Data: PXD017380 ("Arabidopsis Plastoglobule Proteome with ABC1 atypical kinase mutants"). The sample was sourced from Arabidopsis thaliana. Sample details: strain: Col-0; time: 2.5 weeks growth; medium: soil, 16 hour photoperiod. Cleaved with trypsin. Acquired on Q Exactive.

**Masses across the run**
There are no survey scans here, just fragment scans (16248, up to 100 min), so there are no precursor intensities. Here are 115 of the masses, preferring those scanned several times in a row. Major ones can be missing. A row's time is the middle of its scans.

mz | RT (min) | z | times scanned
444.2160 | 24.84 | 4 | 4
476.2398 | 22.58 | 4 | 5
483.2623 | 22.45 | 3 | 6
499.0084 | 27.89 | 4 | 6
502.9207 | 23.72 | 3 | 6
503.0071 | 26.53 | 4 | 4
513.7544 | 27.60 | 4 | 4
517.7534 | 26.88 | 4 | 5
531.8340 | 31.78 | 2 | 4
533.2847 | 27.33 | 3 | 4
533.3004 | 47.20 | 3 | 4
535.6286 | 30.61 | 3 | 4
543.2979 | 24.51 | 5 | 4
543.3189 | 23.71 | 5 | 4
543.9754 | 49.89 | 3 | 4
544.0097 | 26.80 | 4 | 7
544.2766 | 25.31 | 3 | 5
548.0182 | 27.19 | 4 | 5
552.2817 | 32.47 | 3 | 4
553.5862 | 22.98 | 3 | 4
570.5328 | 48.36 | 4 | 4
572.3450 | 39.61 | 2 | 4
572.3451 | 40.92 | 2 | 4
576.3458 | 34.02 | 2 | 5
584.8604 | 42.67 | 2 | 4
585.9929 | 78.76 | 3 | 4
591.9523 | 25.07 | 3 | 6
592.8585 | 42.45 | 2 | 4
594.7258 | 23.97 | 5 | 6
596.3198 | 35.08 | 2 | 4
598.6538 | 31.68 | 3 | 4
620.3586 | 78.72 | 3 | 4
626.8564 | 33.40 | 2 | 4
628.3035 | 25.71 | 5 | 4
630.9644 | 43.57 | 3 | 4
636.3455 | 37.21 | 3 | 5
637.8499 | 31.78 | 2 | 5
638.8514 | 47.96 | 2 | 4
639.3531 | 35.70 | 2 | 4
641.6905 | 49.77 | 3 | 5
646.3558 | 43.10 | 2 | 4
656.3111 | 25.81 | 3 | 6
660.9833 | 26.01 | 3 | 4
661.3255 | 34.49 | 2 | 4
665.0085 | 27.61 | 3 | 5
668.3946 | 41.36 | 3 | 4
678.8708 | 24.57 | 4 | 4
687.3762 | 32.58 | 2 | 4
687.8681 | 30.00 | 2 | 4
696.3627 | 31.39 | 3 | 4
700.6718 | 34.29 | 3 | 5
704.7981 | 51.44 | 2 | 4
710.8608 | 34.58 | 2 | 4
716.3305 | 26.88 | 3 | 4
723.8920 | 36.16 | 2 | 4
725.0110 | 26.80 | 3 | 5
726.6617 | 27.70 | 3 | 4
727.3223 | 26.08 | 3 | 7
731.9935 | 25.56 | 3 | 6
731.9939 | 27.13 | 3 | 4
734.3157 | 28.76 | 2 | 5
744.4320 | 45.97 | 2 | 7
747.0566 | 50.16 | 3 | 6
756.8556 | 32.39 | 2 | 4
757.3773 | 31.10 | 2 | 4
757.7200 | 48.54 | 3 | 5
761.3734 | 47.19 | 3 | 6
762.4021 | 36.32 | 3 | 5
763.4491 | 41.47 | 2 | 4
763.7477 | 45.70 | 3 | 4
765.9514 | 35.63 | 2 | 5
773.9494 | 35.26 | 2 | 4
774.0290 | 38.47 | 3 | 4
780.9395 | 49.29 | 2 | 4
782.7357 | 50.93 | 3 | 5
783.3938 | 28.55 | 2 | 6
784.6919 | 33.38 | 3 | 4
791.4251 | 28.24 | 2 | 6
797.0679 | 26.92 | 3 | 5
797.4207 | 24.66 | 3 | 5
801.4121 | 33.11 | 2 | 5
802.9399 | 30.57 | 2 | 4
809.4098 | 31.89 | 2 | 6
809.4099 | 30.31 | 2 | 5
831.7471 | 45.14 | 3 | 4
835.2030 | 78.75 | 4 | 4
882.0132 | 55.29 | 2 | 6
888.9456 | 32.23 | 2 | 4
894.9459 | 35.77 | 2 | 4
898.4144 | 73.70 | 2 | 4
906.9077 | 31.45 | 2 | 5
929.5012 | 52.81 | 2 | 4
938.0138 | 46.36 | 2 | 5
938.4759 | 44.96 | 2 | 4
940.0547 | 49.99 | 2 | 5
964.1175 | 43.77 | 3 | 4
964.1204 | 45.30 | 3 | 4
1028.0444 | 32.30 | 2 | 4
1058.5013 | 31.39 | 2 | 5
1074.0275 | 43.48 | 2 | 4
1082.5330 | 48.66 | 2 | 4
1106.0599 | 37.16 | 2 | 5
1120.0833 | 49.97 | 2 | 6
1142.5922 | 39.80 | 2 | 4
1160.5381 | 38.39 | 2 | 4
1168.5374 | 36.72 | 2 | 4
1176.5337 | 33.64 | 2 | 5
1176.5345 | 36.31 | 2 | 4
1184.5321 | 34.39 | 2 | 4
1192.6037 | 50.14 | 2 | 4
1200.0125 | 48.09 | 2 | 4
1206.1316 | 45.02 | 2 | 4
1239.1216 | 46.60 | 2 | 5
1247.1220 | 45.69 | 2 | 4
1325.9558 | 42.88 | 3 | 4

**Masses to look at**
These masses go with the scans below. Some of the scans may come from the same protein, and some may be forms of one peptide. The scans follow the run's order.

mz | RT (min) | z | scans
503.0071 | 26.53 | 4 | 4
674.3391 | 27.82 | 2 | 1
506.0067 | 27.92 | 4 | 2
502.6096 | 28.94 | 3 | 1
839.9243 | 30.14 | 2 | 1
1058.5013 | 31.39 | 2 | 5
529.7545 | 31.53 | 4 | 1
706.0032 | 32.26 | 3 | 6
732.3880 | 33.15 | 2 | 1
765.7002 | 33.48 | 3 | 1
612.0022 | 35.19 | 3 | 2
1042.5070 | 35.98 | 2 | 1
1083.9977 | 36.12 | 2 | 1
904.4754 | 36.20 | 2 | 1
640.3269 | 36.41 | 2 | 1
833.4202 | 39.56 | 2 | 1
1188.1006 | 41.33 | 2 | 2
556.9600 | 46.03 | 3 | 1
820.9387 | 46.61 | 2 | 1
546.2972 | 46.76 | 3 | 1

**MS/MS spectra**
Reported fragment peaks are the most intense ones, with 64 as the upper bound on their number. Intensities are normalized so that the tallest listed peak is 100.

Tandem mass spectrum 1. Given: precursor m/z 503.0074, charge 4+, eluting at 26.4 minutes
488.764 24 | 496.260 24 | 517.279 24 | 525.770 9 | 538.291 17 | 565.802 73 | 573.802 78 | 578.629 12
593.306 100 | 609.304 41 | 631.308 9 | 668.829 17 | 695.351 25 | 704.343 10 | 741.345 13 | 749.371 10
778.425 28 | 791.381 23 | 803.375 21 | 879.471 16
Peak identities: {"y4": 496.260, "y5 +P": 593.306, "y7 +GK": 778.425, "y8 +T": 879.471, "y9^2 +P": 488.764, "y10^2 +G": 517.279, "y11^2 +P(+15.99)": 573.802, "y12^2 +D": 631.308, "y13^2 +K": 695.351}
Potential peptides:
1. YIDDLKDP(+15.99)GPTGKPYSAR, likely
Protein: Fructose-1,6-bisphosphatase 1, chloroplastic (CFBP1, P25851), if the peptide is right

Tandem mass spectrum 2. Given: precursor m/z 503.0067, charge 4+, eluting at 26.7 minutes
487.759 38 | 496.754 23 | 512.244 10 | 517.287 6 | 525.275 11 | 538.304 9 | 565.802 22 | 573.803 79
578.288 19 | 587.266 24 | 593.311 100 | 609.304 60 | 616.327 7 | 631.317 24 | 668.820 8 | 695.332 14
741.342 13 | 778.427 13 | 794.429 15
Peak identities: {"y5": 593.311, "y7 +GK": 778.427, "y11^2": 573.803, "y12^2 +D": 631.317, "y16^3": 578.288}
Potential peptides:
1. YIDDLKDP(+15.99)GPTGKPYSAR, long shot
2. YIDDLKDPGP(+15.99)TGKPYSAR, long shot
Protein: Fructose-1,6-bisphosphatase 1, chloroplastic (CFBP1, P25851), if the peptide is right

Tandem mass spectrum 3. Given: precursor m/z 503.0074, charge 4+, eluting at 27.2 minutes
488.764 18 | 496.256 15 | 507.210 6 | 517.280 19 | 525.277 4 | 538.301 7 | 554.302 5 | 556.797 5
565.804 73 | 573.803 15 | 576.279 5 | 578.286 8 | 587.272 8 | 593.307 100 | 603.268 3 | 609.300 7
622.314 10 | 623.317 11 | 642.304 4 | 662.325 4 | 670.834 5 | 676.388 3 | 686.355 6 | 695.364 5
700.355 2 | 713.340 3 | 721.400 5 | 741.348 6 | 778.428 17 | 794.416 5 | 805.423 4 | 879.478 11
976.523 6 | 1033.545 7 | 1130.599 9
Peak identities: no assignments
Potential peptides: no peptide assigned

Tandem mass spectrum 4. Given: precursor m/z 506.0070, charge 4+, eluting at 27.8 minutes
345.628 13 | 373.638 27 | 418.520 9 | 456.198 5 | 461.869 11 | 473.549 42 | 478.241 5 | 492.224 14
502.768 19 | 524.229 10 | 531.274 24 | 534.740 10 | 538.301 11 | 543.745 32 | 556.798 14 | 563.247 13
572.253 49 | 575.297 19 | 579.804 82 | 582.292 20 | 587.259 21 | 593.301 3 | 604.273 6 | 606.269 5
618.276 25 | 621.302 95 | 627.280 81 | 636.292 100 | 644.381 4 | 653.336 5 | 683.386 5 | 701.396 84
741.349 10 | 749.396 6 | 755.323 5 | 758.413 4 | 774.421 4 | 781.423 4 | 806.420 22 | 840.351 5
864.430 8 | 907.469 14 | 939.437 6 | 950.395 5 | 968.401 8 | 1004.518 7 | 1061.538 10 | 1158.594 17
Peak identities: {"y5": 621.302, "y6 +K": 749.396, "y7 +G": 806.420, "y8 +T": 907.469, "y9 +P": 1004.518, "y9^2": 502.768, "y10 +G": 1061.538, "y10^2": 531.274, "y11 +P": 1158.594, "y11^2": 579.804, "y16^3": 582.292, "y5-NH3": 604.273, "y16-NH3^2": 864.430, "int PGPTGK": 538.301}
Potential peptides:
1. YIDDLKDPGPTGKPYS(+27.99)AR, long shot
Protein: Fructose-1,6-bisphosphatase 1, chloroplastic (CFBP1, P25851), if the peptide is right

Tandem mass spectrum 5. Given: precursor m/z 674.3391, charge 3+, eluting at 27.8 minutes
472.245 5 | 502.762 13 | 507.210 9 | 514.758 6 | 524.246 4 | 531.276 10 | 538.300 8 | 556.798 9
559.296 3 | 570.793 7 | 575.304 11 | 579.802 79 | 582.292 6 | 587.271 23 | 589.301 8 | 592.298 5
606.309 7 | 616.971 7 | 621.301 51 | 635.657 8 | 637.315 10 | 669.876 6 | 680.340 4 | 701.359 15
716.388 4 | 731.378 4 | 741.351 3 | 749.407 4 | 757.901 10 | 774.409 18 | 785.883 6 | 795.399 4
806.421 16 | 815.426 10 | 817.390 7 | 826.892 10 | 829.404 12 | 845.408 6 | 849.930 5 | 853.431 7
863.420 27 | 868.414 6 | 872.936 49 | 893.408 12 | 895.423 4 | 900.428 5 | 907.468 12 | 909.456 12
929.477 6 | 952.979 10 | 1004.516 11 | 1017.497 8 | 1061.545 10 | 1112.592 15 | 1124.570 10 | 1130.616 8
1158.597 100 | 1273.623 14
Peak identities: {"y4": 524.246, "y5 +P": 621.301, "y6 +K": 749.407, "y7 +G": 806.421, "y8 +T": 907.468, "y9 +P": 1004.516, "y9^2": 502.762, "y10 +G": 1061.545, "y10^2": 531.276, "y11 +P": 1158.597, "y11^2": 579.802, "y12 +D": 1273.623, "y12^2": 637.315, "y13^2 +K": 701.359, "y14^2 +L": 757.901, "y15^2 +D": 815.426, "y16^2 +D": 872.936, "y16^3": 582.292, "y17^2 +I": 929.477, "b4": 507.210, "b7 +LKD": 863.420, "b9 +PG": 1017.497, "y6-H2O": 731.378, "y11-H2O^2": 570.793, "b7-H2O": 845.408, "int DDLK": 472.245, "int PGPTGK": 538.300}
Potential peptides:
1. YIDDLKDPGPTGKPYS(+27.99)AR, very likely
Protein: Fructose-1,6-bisphosphatase 1, chloroplastic (CFBP1, P25851)

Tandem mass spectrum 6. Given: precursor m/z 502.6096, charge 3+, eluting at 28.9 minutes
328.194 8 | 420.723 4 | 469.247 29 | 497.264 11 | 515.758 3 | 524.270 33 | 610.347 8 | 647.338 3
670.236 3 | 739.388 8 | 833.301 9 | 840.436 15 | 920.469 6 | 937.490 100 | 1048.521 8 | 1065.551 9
Peak identities: {"y3 +H(+57.02)QR": 497.264, "y4 +I": 610.347, "y5 +E": 739.388, "y6 +T": 840.436, "y6^2": 420.723, "y7 +P": 937.490, "y7^2": 469.247, "y8 +Q": 1065.551, "y10^2 +DI": 647.338, "y7-NH3": 920.469, "y8-NH3": 1048.521, "y8-H2O^2": 524.270}
Potential peptides:
1. VLDIQPTEIH(+57.02)QR, likely
Protein: Fructose-1,6-bisphosphatase 1, chloroplastic (CFBP1, P25851), if the peptide is right

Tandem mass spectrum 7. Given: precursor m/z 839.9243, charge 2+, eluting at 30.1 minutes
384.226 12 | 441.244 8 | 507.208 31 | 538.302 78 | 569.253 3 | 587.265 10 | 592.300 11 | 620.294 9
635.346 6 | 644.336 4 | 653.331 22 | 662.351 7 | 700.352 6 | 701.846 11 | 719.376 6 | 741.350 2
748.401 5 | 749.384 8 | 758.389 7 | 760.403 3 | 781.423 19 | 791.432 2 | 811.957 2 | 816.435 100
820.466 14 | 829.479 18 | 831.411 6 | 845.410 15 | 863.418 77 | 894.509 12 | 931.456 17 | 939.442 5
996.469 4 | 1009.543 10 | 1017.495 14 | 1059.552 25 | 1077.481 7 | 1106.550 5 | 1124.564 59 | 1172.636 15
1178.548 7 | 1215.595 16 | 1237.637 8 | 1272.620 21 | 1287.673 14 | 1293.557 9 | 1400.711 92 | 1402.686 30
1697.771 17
Relative to scan 5, this peptide measures about 342.16 Da lighter. The peaks in common include that scan's b4, b7 and b9. Shifted by that mass, divided by the ion's charge: scan 5's y9 to 662.351 (y6 here), y10 to 719.376 (y7 here), y11 to 816.435 (y8 here), y12 to 931.456 (y9 here), y15^2 to 644.336 (y12^2 here).
Peak identities: {"y6": 662.351, "y7 +G": 719.376, "y8 +P": 816.435, "y9 +D": 931.456, "y10 +K": 1059.552, "y11 +L": 1172.636, "y12 +D": 1287.673, "y12^2": 644.336, "y13 +D": 1402.686, "y13^2": 701.846, "y14^2 +I": 758.389, "b4": 507.208, "b5 +L": 620.294, "b6 +K": 748.401, "b7 +D": 863.418, "b9 +PG": 1017.495, "b11 +PT": 1215.595, "b12 +G": 1272.620, "b13 +K": 1400.711, "b14^2 +P": 749.384, "b7-H2O": 845.410, "a5": 592.300, "prec-NH3^2": 831.411, "int PTGK": 384.226, "int PGPTGK": 538.302}
Potential peptides:
1. YIDDLKDPGPTGKPY, near certain
Protein: Fructose-1,6-bisphosphatase 1, chloroplastic (CFBP1, P25851)

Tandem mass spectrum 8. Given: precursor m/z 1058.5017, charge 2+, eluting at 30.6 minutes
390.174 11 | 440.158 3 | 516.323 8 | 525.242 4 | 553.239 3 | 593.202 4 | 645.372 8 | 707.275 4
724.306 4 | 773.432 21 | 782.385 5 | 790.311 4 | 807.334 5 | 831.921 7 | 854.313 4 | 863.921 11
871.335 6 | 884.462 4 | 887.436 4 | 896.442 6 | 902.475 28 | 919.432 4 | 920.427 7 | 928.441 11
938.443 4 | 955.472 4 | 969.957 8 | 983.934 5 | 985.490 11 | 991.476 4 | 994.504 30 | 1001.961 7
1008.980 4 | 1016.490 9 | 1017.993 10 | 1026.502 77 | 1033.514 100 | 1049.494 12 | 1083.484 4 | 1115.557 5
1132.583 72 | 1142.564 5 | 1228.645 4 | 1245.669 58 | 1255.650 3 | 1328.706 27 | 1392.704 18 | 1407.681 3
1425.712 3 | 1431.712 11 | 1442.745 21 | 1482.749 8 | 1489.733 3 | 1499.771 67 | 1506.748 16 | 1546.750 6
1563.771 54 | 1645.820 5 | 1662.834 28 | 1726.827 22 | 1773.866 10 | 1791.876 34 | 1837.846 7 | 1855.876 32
Peak identities: {"y4": 516.323, "y5 +E": 645.372, "y6 +Q": 773.432, "y7 +E": 902.475, "y8 +M": 1033.514, "y9 +V": 1132.583, "y10 +L": 1245.669, "y11 +M(+15.99)": 1392.704, "y12 +N": 1506.748, "y13 +G": 1563.771, "y13^2": 782.385, "y14 +Y": 1726.827, "y14^2": 863.921, "y15 +E": 1855.876, "y15^2": 928.441, "y16^2 +M(+15.99)": 1001.961, "b3 +LM(+15.99)E": 390.174, "b4 +Y": 553.239, "b6 +GN": 724.306, "b7 +M(+15.99)": 871.335, "b9 +LV": 1083.484, "y7-H2O": 884.462, "y8-NH3": 1016.490, "y9-NH3": 1115.557, "y10-NH3": 1228.645, "y11-CH4SO": 1328.706, "y12-CH4SO": 1442.745, "y12-NH3": 1489.733, "y13-CH4SO": 1499.771, "y13-NH3": 1546.750, "y14-CH4SO": 1662.834, "y14-CH4SO^2": 831.921, "y15-CH4SO": 1791.876, "y15-CH4SO^2": 896.442, "y15-H2O^2": 919.432, "y16-CH4SO^2": 969.957, "b6-NH3": 707.275, "b7-CH4SO": 807.334, "b7-NH3": 854.313, "b8-CH4SO": 920.427, "a4": 525.242, "prec-CH4SO^2": 1026.502, "prec-H2O^2": 1049.494}
Potential peptides:
1. LM(+15.99)EYGNM(+15.99)LVMEQENVKR, near certain
Protein: Ribulose bisphosphate carboxylase/oxygenase activase, chloroplastic (RCA, P10896)

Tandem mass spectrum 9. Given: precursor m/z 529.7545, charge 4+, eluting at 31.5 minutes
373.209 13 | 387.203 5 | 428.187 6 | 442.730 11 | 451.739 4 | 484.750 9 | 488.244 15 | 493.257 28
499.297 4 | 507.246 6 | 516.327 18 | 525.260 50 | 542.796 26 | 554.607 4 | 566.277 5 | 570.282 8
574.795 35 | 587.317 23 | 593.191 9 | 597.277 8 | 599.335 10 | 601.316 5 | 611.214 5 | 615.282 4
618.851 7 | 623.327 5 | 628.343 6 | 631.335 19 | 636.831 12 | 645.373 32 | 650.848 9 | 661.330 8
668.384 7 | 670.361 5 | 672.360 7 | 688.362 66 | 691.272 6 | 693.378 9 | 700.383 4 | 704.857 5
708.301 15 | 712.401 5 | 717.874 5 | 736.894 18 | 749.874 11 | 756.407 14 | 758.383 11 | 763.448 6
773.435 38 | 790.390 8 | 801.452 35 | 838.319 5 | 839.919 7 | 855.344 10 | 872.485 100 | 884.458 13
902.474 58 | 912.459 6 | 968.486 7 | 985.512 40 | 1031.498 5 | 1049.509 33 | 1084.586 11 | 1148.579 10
The same neutral mass as scan 8, in a different charge state. A modification may sit on another residue here, which would move the fragments between the two sites. Shared peaks include scan 8's y4, y5, y6 and y7.
Peak identities: {"y4": 516.327, "y5 +E": 645.373, "y6 +Q": 773.435, "y7 +E": 902.474, "y7^2": 451.739, "y8 +M(+15.99)": 1049.509, "y8^2": 525.260, "y9 +V": 1148.579, "y9^2": 574.795, "y10^2 +L": 631.335, "y11^2 +M(+15.99)": 704.857, "y13^2 +GN": 790.390, "b6": 708.301, "b7 +M(+15.99)": 855.344, "y4-NH3": 499.297, "y5-NH3": 628.343, "y6-NH3": 756.407, "y7-H2O": 884.458, "y7-H2O^2": 442.730, "y8-CH4SO": 985.512, "y8-H2O": 1031.498, "y8-CH4SO^2": 493.257, "y9-CH4SO": 1084.586, "y9-CH4SO^2": 542.796, "y9-NH3^2": 566.277, "y10-CH4SO^2": 599.335, "y13-CH4SO^2": 758.383, "b6-NH3": 691.272, "b7-NH3": 838.319}
Potential peptides:
1. LMEYGNM(+15.99)LVM(+15.99)EQENVKR, near certain
Protein: Ribulose bisphosphate carboxylase/oxygenase activase, chloroplastic (RCA, P10896)

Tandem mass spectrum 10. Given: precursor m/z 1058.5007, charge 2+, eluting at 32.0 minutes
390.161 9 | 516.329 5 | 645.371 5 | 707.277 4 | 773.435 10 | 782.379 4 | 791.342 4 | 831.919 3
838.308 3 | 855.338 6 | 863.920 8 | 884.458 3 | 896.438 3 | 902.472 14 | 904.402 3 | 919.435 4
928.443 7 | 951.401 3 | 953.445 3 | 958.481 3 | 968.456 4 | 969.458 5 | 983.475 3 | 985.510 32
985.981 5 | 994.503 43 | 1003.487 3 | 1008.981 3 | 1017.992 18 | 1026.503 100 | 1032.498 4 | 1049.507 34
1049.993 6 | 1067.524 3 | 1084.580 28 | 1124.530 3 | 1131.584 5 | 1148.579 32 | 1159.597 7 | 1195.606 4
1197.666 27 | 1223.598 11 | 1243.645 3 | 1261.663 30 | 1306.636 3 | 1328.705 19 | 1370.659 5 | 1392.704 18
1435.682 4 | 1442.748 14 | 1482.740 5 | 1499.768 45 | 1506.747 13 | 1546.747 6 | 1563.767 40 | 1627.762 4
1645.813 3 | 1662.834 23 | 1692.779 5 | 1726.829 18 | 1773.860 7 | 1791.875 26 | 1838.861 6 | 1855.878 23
Same precursor as scan 8. A modification may sit on another residue here, which would move the fragments between the two sites. Recurring here: that scan's y7, y11, y12, y13, y14, y14^2, y15 and y15^2.
Peak identities: {"y4": 516.329, "y5 +E": 645.371, "y6 +Q": 773.435, "y7 +E": 902.472, "y8 +M(+15.99)": 1049.507, "y9 +V": 1148.579, "y10 +L": 1261.663, "y11 +M": 1392.704, "y12 +N": 1506.747, "y13 +G": 1563.767, "y14 +Y": 1726.829, "y14^2": 863.920, "y15 +E": 1855.878, "y15^2": 928.443, "b7": 855.338, "y7-H2O": 884.458, "y8-CH4SO": 985.510, "y9-CH4SO": 1084.580, "y10-CH4SO": 1197.666, "y10-H2O": 1243.645, "y11-CH4SO": 1328.705, "y12-CH4SO": 1442.748, "y13-CH4SO": 1499.768, "y13-NH3": 1546.747, "y14-CH4SO": 1662.834, "y14-CH4SO^2": 831.919, "y15-CH4SO": 1791.875, "y15-NH3": 1838.861, "y15-CH4SO^2": 896.438, "y15-H2O^2": 919.435, "b6-NH3": 707.277, "b7-CH4SO": 791.342, "b7-NH3": 838.308, "b8-NH3": 951.401, "prec-CH4SO^2": 1026.503, "prec-NH3^2": 1049.993}
Potential peptides:
1. LM(+15.99)EYGNMLVM(+15.99)EQENVKR, near certain
Protein: Ribulose bisphosphate carboxylase/oxygenase activase, chloroplastic (RCA, P10896)

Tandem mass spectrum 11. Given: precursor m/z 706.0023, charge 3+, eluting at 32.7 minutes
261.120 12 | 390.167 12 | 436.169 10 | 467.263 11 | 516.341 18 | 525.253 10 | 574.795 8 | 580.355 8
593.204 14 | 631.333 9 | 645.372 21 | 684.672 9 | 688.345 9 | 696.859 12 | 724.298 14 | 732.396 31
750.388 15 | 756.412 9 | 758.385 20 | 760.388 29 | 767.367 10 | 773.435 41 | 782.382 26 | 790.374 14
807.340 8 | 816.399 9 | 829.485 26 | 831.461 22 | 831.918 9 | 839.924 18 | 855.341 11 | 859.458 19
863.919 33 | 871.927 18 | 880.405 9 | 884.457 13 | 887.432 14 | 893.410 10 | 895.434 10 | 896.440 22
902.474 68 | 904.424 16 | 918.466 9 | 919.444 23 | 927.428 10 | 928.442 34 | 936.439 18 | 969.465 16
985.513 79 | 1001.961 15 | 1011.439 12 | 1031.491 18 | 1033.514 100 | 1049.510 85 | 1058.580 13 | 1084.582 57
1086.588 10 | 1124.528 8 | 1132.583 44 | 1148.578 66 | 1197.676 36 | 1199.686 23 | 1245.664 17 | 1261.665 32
Same neutral mass as scan 10, in a different charge state. Recurring here: scan 10's y5, y6, y7, y8, y9, y10, y14^2 and y15^2.
Peak identities: {"y5": 645.372, "y6 +Q": 773.435, "y7 +E": 902.474, "y8 +M(+15.99)": 1049.510, "y8^2": 525.253, "y9 +V": 1148.578, "y9^2": 574.795, "y10 +L": 1261.665, "y10^2": 631.333, "y11^2 +M": 696.859, "y13^2 +GN": 782.382, "y14^2 +Y": 863.919, "y15^2 +E": 928.442, "y16^2 +M(+15.99)": 1001.961, "b3 +LM(+15.99)E": 390.167, "b6 +YGN": 724.298, "b7 +M": 855.341, "y6-NH3": 756.412, "y7-H2O": 884.457, "y8-CH4SO": 985.513, "y8-H2O": 1031.491, "y9-CH4SO": 1084.582, "y11-NH3^2": 688.345, "y13-CH4SO^2": 750.388, "y14-CH4SO^2": 831.918, "y15-CH4SO^2": 896.440, "y15-H2O^2": 919.444, "b8-CH4SO": 904.424, "prec-CH4SO^3": 684.672}
Potential peptides:
1. LM(+15.99)EYGNMLVM(+15.99)EQENVKR, near certain
Protein: Ribulose bisphosphate carboxylase/oxygenase activase, chloroplastic (RCA, P10896)

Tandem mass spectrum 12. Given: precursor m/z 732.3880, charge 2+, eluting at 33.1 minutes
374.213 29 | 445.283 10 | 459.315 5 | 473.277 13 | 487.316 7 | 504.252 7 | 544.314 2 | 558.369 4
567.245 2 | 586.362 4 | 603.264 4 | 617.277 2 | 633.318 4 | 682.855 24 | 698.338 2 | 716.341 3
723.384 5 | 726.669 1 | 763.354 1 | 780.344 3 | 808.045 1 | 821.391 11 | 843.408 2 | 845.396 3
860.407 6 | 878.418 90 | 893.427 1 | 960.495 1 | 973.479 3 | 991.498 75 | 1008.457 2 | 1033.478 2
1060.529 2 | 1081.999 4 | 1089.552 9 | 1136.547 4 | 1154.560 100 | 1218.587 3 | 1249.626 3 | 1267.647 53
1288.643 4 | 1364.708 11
Peak identities: {"y5": 633.318, "y7 +ST": 821.391, "y8 +G": 878.418, "y9 +I": 991.498, "y10 +Y": 1154.560, "y11 +L": 1267.647, "y12 +P": 1364.708, "y12^2": 682.855, "b4": 473.277, "b5 +I": 586.362, "b10": 1089.552, "y6-H2O": 716.341, "y8-H2O": 860.407, "y9-H2O": 973.479, "y10-H2O": 1136.547, "y11-H2O": 1249.626, "a4": 445.283, "a5": 558.369, "prec-H2O^2": 723.384, "int PLYIG": 544.314}
Potential peptides:
1. VPLYIGSTEEVEK, near certain
Protein: Fructose-1,6-bisphosphatase 1, chloroplastic (CFBP1, P25851)

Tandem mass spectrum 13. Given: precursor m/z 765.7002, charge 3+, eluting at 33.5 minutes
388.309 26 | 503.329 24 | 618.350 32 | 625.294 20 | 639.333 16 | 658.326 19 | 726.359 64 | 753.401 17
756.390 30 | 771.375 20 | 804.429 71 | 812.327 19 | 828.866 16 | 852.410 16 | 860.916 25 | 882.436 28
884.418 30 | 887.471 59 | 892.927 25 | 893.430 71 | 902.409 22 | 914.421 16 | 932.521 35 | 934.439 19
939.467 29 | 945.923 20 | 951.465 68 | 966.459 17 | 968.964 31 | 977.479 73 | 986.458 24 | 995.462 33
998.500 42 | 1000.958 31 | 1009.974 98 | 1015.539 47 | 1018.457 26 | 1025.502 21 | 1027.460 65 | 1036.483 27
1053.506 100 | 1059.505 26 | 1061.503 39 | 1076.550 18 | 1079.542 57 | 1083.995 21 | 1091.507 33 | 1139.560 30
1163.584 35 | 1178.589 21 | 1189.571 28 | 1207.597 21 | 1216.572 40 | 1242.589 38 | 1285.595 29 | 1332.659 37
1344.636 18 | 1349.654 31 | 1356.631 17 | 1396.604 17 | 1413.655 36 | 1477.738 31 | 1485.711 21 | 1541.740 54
Peak identities: {"y7": 932.521, "y8 +M(+15.99)": 1079.542, "y9 +Q": 1207.597, "y12 +GNY": 1541.740, "y12^2": 771.375, "y14^2 +NE": 892.927, "y15^2 +F": 966.459, "y16^2 +S": 1009.974, "y17^2 +Y": 1091.507, "b5": 625.294, "y12-CH4SO": 1477.738, "y14-CH4SO^2": 860.916, "y14-NH3^2": 884.418, "y16-H2O^2": 1000.958, "y17-CH4SO^2": 1059.505}
Potential peptides:
1. IYSFNEGNYQM(+15.99)WDDKLKK, near certain
Protein: Fructose-1,6-bisphosphatase 1, chloroplastic (CFBP1, P25851)

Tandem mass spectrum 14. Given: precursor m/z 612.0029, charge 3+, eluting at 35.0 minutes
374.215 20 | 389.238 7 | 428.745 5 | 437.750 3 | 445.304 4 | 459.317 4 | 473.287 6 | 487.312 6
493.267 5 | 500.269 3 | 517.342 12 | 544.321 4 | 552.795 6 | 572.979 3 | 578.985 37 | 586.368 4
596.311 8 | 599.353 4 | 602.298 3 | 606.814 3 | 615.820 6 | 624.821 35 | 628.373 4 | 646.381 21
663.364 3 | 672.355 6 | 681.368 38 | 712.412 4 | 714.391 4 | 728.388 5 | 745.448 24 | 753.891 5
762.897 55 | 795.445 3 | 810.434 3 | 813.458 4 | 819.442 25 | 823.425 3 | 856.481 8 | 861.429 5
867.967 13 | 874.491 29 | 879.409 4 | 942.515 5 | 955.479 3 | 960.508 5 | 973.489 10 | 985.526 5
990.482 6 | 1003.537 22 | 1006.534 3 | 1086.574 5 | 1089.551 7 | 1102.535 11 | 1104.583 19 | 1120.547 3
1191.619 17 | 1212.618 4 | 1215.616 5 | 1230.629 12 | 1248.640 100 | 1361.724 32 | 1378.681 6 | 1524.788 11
Compared with scan 12, the neutral mass is about 370.23 Da heavier. Shared peaks include that scan's b5 and b10. Moved by the same mass: that scan's y5 to 1003.537 (y8 here), y7 to 1191.619 (y10 here), y8 to 1248.640 (y11 here), y9 to 1361.724 (y12 here), y10 to 1524.788 (y13 here).
Peak identities: {"y3 +LEK": 389.238, "y4 +K": 517.342, "y5 +E": 646.381, "y6 +V": 745.448, "y7 +E": 874.491, "y7^2": 437.750, "y8 +E": 1003.537, "y9 +T": 1104.583, "y9^2": 552.795, "y10 +S": 1191.619, "y10^2": 596.311, "y11 +G": 1248.640, "y11^2": 624.821, "y12 +I": 1361.724, "y12^2": 681.368, "y13 +Y": 1524.788, "y13^2": 762.897, "y14^2 +L": 819.442, "y15^2 +P": 867.967, "b5": 586.368, "b9": 960.508, "b10 +E": 1089.551, "y5-H2O": 628.373, "y7-H2O": 856.481, "y7-H2O^2": 428.745, "y8-H2O": 985.526, "y8-H2O^2": 493.267, "y9-H2O": 1086.574, "y11-H2O": 1230.629, "y11-H2O^2": 615.820, "y12-H2O^2": 672.355, "y13-H2O^2": 753.891, "y14-H2O^2": 810.434, "b7-H2O": 712.412, "b8-H2O": 813.458}
Potential peptides:
1. VPLYIGSTEEVEKLEK, near certain
Protein: Fructose-1,6-bisphosphatase 1, chloroplastic (CFBP1, P25851)

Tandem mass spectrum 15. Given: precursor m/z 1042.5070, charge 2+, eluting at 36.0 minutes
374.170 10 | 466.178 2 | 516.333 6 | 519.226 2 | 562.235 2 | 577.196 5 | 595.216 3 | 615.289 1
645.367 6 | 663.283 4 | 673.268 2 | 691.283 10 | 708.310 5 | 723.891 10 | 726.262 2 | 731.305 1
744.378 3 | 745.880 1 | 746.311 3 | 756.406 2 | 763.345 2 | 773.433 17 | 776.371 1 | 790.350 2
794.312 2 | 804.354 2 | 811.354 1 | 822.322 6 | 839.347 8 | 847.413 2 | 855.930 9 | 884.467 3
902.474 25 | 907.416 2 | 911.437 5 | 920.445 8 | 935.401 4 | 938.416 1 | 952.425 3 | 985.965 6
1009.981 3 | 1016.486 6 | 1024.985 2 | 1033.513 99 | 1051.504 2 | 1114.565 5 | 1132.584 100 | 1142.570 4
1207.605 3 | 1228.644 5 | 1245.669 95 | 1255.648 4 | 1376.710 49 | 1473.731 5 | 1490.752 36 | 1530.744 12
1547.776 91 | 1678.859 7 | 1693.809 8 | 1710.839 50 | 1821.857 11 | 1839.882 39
Against scan 11, the neutral mass is about 31.99 Da lighter. Recurring here: scan 11's y5, y6 and y7. Shifted by that mass, divided by the ion's charge: that scan's y16^2 to 985.965.
Peak identities: {"y4": 516.333, "y5 +E": 645.367, "y6 +Q": 773.433, "y7 +E": 902.474, "y8 +M": 1033.513, "y9 +V": 1132.584, "y10 +L": 1245.669, "y11 +M": 1376.710, "y12 +N": 1490.752, "y12^2": 745.880, "y13 +G": 1547.776, "y14 +Y": 1710.839, "y14^2": 855.930, "y15 +E": 1839.882, "y15^2": 920.445, "y16^2 +M": 985.965, "b6": 708.310, "b7 +M": 839.347, "b8 +L": 952.425, "b9 +V": 1051.504, "y6-NH3": 756.406, "y7-H2O": 884.467, "y8-NH3": 1016.486, "y9-H2O": 1114.565, "y10-NH3": 1228.644, "y12-NH3": 1473.731, "y13-NH3": 1530.744, "y14-NH3": 1693.809, "y14-NH3^2": 847.413, "y15-H2O": 1821.857, "y15-H2O^2": 911.437, "b4-H2O": 519.226, "b6-NH3": 691.283, "b7-NH3": 822.322, "b8-NH3": 935.401, "a7": 811.354, "int YGNM": 466.178}
Potential peptides:
1. LMEYGNMLVMEQENVKR, near certain
Protein: Ribulose bisphosphate carboxylase/oxygenase activase, chloroplastic (RCA, P10896)

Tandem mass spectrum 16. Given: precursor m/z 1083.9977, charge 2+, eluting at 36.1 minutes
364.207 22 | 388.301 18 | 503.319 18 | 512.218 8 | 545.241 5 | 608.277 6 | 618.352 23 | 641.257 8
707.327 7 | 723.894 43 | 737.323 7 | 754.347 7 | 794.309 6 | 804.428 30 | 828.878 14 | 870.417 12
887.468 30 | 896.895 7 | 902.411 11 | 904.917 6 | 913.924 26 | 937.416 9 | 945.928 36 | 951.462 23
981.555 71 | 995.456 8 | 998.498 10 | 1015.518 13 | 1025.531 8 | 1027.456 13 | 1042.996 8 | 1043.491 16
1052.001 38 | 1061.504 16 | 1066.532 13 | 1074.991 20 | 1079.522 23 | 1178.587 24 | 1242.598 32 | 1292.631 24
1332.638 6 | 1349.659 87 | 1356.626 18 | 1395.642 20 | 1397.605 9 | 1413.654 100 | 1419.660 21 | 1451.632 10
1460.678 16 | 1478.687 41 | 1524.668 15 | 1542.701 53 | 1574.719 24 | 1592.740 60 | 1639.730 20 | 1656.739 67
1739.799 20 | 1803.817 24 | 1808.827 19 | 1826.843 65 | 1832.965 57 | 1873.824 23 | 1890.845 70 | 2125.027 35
Compared with scan 13, this peptide measures about 128.10 Da lighter. Moved by the same mass, divided by the ion's charge: that scan's y7 to 804.428 (y6 here), y8 to 951.462 (y7 here), y9 to 1079.522 (y8 here), y12 to 1413.654 (y11 here), y12^2 to 707.327 (y11^2 here).
Peak identities: {"y3 +KLK": 388.301, "y4 +D": 503.319, "y5 +D": 618.352, "y6 +W": 804.428, "y7 +M(+15.99)": 951.462, "y8 +Q": 1079.522, "y9 +Y": 1242.598, "y10 +N": 1356.626, "y11 +G": 1413.654, "y11^2": 707.327, "y12 +E": 1542.701, "y13 +N": 1656.739, "y13^2": 828.878, "y14 +F": 1803.817, "y14^2": 902.411, "y15 +S": 1890.845, "y15^2": 945.928, "y16^2 +Y": 1027.456, "b6": 754.347, "y7-CH4SO": 887.468, "y8-H2O": 1061.504, "y9-CH4SO": 1178.587, "y10-CH4SO": 1292.631, "y11-CH4SO": 1349.659, "y11-H2O": 1395.642, "y12-H2O": 1524.668, "y13-CH4SO": 1592.740, "y13-NH3": 1639.730, "y15-CH4SO": 1826.843, "y15-NH3": 1873.824, "y15-CH4SO^2": 913.924, "y15-NH3^2": 937.416, "y16-CH4SO^2": 995.456, "b5-NH3": 608.277, "b6-NH3": 737.323, "prec-CH4SO^2": 1052.001, "prec-H2O^2": 1074.991, "int YSFN": 512.218, "int WDDK": 545.241}
Potential peptides:
1. IYSFNEGNYQM(+15.99)WDDKLK, near certain
Protein: Fructose-1,6-bisphosphatase 1, chloroplastic (CFBP1, P25851)

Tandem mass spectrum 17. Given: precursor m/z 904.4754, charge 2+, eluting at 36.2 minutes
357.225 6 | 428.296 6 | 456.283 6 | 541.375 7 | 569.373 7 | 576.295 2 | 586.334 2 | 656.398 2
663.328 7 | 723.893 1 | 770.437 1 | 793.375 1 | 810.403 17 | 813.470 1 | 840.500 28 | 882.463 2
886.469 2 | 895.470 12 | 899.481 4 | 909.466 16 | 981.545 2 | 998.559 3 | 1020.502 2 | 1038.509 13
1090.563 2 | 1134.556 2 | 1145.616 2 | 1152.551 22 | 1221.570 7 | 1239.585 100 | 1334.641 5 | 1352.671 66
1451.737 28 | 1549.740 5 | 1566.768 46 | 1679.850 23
Peak identities: {"y4": 576.295, "y5 +S": 663.328, "y6 +F": 810.403, "y7 +V": 909.466, "y8 +E": 1038.509, "y9 +N": 1152.551, "y10 +S": 1239.585, "y11 +I": 1352.671, "y12 +V": 1451.737, "y13 +D": 1566.768, "y14 +L": 1679.850, "b4": 456.283, "b5 +I": 569.373, "b6 +S": 656.398, "b7 +N": 770.437, "b8 +E": 899.481, "b9 +V": 998.559, "b10 +F": 1145.616, "y6-NH3": 793.375, "y8-H2O": 1020.502, "y10-H2O": 1221.570, "y13-NH3": 1549.740, "b8-NH3": 882.463, "a5": 541.375, "prec-H2O^2": 895.470}
Potential peptides:
1. KLDVISNEVFSNC(+57.02)LR(+14.02), very likely
Protein: Fructose-1,6-bisphosphatase 1, chloroplastic (CFBP1, P25851)

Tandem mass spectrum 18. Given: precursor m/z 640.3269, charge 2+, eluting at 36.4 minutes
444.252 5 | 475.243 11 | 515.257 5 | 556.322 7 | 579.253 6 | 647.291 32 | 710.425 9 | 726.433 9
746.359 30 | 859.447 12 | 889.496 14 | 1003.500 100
Peak identities: {"y3 +FH(+15.99)R": 475.243, "y5 +GD": 647.291, "y6 +V": 746.359, "y7 +L": 859.447, "y9 +GS": 1003.500}
Potential peptides:
1. YIGSLVGDFH(+15.99)R, likely
Protein: Fructose-1,6-bisphosphatase 1, chloroplastic (CFBP1, P25851), if the peptide is right

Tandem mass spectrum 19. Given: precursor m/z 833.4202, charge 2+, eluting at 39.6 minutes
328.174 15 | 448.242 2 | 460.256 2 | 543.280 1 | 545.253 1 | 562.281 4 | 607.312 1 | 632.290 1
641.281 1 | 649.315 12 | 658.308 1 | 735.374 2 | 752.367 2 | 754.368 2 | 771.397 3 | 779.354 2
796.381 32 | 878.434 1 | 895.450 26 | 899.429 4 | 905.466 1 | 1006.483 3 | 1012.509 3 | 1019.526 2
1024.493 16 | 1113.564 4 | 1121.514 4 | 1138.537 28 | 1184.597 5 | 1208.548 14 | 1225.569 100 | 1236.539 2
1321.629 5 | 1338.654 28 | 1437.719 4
Peak identities: {"y4": 562.281, "y5 +S": 649.315, "y6 +F": 796.381, "y7 +V": 895.450, "y8 +E": 1024.493, "y9 +N": 1138.537, "y10 +S": 1225.569, "y11 +I": 1338.654, "y12 +V": 1437.719, "b7": 771.397, "y4-NH3": 545.253, "y5-NH3": 632.290, "y6-NH3": 779.354, "y8-H2O": 1006.483, "y9-NH3": 1121.514, "y10-NH3": 1208.548, "y11-NH3": 1321.629, "b7-NH3": 754.368}
Potential peptides:
1. LDVISNEVFSNC(+57.02)LR, near certain
Protein: Fructose-1,6-bisphosphatase 1, chloroplastic (CFBP1, P25851)

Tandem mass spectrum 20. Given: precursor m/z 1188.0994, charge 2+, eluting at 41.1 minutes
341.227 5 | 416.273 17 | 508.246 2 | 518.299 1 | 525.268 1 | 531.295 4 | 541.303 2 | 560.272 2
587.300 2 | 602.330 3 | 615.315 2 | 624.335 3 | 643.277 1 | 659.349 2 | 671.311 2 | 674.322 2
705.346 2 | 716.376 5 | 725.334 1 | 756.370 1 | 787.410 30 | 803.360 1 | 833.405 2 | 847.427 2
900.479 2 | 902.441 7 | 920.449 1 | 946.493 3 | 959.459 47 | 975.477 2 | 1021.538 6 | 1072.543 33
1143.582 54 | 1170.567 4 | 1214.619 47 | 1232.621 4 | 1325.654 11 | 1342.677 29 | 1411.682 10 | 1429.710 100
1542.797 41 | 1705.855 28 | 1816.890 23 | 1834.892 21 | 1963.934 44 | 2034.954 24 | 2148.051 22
Peak identities: {"y5": 531.295, "y6 +A": 602.330, "y7 +N": 716.376, "y8 +A": 787.410, "y9 +D": 902.441, "y10 +G": 959.459, "y11 +L": 1072.543, "y12 +A": 1143.582, "y13 +A": 1214.619, "y14 +Q": 1342.677, "y15 +S": 1429.710, "y16 +L": 1542.797, "y17 +Y": 1705.855, "y18 +T(+27.99)": 1834.892, "y19 +E": 1963.934, "y21 +LA": 2148.051, "b5": 541.303, "b7 +T(+27.99)Y": 833.405, "b8 +L": 946.493, "b11 +SQA": 1232.621, "y14-NH3": 1325.654, "y15-H2O": 1411.682, "y18-H2O": 1816.890}
Potential peptides:
1. VQLAET(+27.99)YLSQAALGDANADAIGR, very likely
Protein: Ribulose bisphosphate carboxylase/oxygenase activase, chloroplastic (RCA, P10896)

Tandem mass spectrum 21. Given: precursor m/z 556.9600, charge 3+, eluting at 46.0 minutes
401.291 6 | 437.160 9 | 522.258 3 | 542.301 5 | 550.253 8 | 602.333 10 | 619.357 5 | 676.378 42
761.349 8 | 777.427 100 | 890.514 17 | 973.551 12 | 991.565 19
Peak identities: {"y3 +LLR": 401.291, "y4 +W(+31.99)": 619.357, "y5 +G": 676.378, "y6 +T": 777.427, "y7 +L": 890.514, "y8 +T": 991.565, "b5": 550.253, "y4-NH3": 602.333, "y8-H2O": 973.551, "b7-H2O": 761.349, "a5": 522.258}
Potential peptides:
1. SGYELQTLTGW(+31.99)LLR, very likely
Protein: Fructose-1,6-bisphosphatase 1, chloroplastic (CFBP1, P25851)

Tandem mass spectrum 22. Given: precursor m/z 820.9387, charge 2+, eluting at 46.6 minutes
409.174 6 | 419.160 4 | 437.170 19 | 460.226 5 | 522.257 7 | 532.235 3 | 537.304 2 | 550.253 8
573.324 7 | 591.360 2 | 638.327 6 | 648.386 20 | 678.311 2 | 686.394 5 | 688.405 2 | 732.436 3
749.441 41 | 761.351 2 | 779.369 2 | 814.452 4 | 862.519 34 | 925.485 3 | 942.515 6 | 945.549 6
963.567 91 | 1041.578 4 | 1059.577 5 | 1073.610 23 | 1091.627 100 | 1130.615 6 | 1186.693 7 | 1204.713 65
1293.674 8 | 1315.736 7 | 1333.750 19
Against scan 21, this peptide measures about 28.00 Da lighter. The peaks in common include scan 21's b5. Shifted by that mass: that scan's y4 to 591.360, y5 to 648.386, y6 to 749.441, y7 to 862.519, y8 to 963.567.
Peak identities: {"y4": 591.360, "y5 +G": 648.386, "y6 +T": 749.441, "y7 +L": 862.519, "y8 +T": 963.567, "y9 +Q": 1091.627, "y10 +L": 1204.713, "y11 +E": 1333.750, "b4": 437.170, "b5 +L": 550.253, "b6 +Q": 678.311, "b7 +T": 779.369, "y8-H2O": 945.549, "y9-H2O": 1073.610, "y10-H2O": 1186.693, "y11-H2O": 1315.736, "b4-H2O": 419.160, "b7-H2O": 761.351, "a4": 409.174, "a5": 522.257}
Potential peptides:
1. SGYELQTLTGW(+3.99)LLR, very likely
Protein: Fructose-1,6-bisphosphatase 1, chloroplastic (CFBP1, P25851)

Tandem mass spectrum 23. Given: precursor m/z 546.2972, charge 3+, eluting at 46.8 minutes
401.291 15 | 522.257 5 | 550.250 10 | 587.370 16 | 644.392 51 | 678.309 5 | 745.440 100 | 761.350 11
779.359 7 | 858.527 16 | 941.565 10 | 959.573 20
Relative to scan 22, the neutral mass is about 3.99 Da lighter. Recurring here: scan 22's b5, b6 and b7. Moved by the same mass: that scan's y4 to 587.370, y5 to 644.392, y6 to 745.440, y7 to 858.527, y8 to 959.573.
Peak identities: {"y3 +LLR": 401.291, "y4 +W": 587.370, "y5 +G": 644.392, "y6 +T": 745.440, "y7 +L": 858.527, "y8 +T": 959.573, "b5": 550.250, "b6 +Q": 678.309, "b7 +T": 779.359, "y8-H2O": 941.565, "b7-H2O": 761.350, "a5": 522.257}
Potential peptides:
1. SGYELQTLTGWLLR, near certain
Protein: Fructose-1,6-bisphosphatase 1, chloroplastic (CFBP1, P25851)

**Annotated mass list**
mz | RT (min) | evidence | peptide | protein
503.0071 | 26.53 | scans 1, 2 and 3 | YIDDLKDP(+15.99)GPTGKPYSAR (uncertain) | CFBP1, if the peptide is right
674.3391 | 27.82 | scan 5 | YIDDLKDPGPTGKPYS(+27.99)AR | CFBP1
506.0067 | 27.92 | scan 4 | YIDDLKDPGPTGKPYS(+27.99)AR (only a guess) | CFBP1, if the peptide is right
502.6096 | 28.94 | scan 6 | VLDIQPTEIH(+57.02)QR (uncertain) | CFBP1, if the peptide is right
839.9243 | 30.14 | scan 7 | YIDDLKDPGPTGKPY | CFBP1
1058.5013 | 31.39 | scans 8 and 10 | LM(+15.99)EYGNM(+15.99)LVMEQENVKR | RCA
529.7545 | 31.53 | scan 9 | LMEYGNM(+15.99)LVM(+15.99)EQENVKR | RCA
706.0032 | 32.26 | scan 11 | LM(+15.99)EYGNMLVM(+15.99)EQENVKR | RCA
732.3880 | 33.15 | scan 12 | VPLYIGSTEEVEK | CFBP1
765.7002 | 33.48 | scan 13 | IYSFNEGNYQM(+15.99)WDDKLKK | CFBP1
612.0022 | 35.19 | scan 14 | VPLYIGSTEEVEKLEK | CFBP1
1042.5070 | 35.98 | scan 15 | LMEYGNMLVMEQENVKR | RCA
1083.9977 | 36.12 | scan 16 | IYSFNEGNYQM(+15.99)WDDKLK | CFBP1
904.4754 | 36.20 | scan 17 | KLDVISNEVFSNC(+57.02)LR(+14.02) | CFBP1
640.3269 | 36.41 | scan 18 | YIGSLVGDFH(+15.99)R (uncertain) | CFBP1, if the peptide is right
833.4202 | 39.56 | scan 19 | LDVISNEVFSNC(+57.02)LR | CFBP1
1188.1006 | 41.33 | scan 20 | VQLAET(+27.99)YLSQAALGDANADAIGR | RCA
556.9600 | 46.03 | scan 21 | SGYELQTLTGW(+31.99)LLR | CFBP1
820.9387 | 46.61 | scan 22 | SGYELQTLTGW(+3.99)LLR | CFBP1
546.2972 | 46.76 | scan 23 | SGYELQTLTGWLLR | CFBP1

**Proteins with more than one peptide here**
- Scans 5, 7, 12, 13, 14, 16, 17, 19, 21, 22 and 23: 9 peptides of Fructose-1,6-bisphosphatase 1, chloroplastic (CFBP1, P25851). These scans cover residues 76-89, 142-156, 293-328 and 399-414 of its 417 residues. Scans 1, 2, 4, 6 and 18 may belong here too.
- Scans 8, 9, 10, 11, 15 and 20: 2 peptides of Ribulose bisphosphate carboxylase/oxygenase activase, chloroplastic (RCA, P10896). These scans cover residues 393-432 of its 474 residues.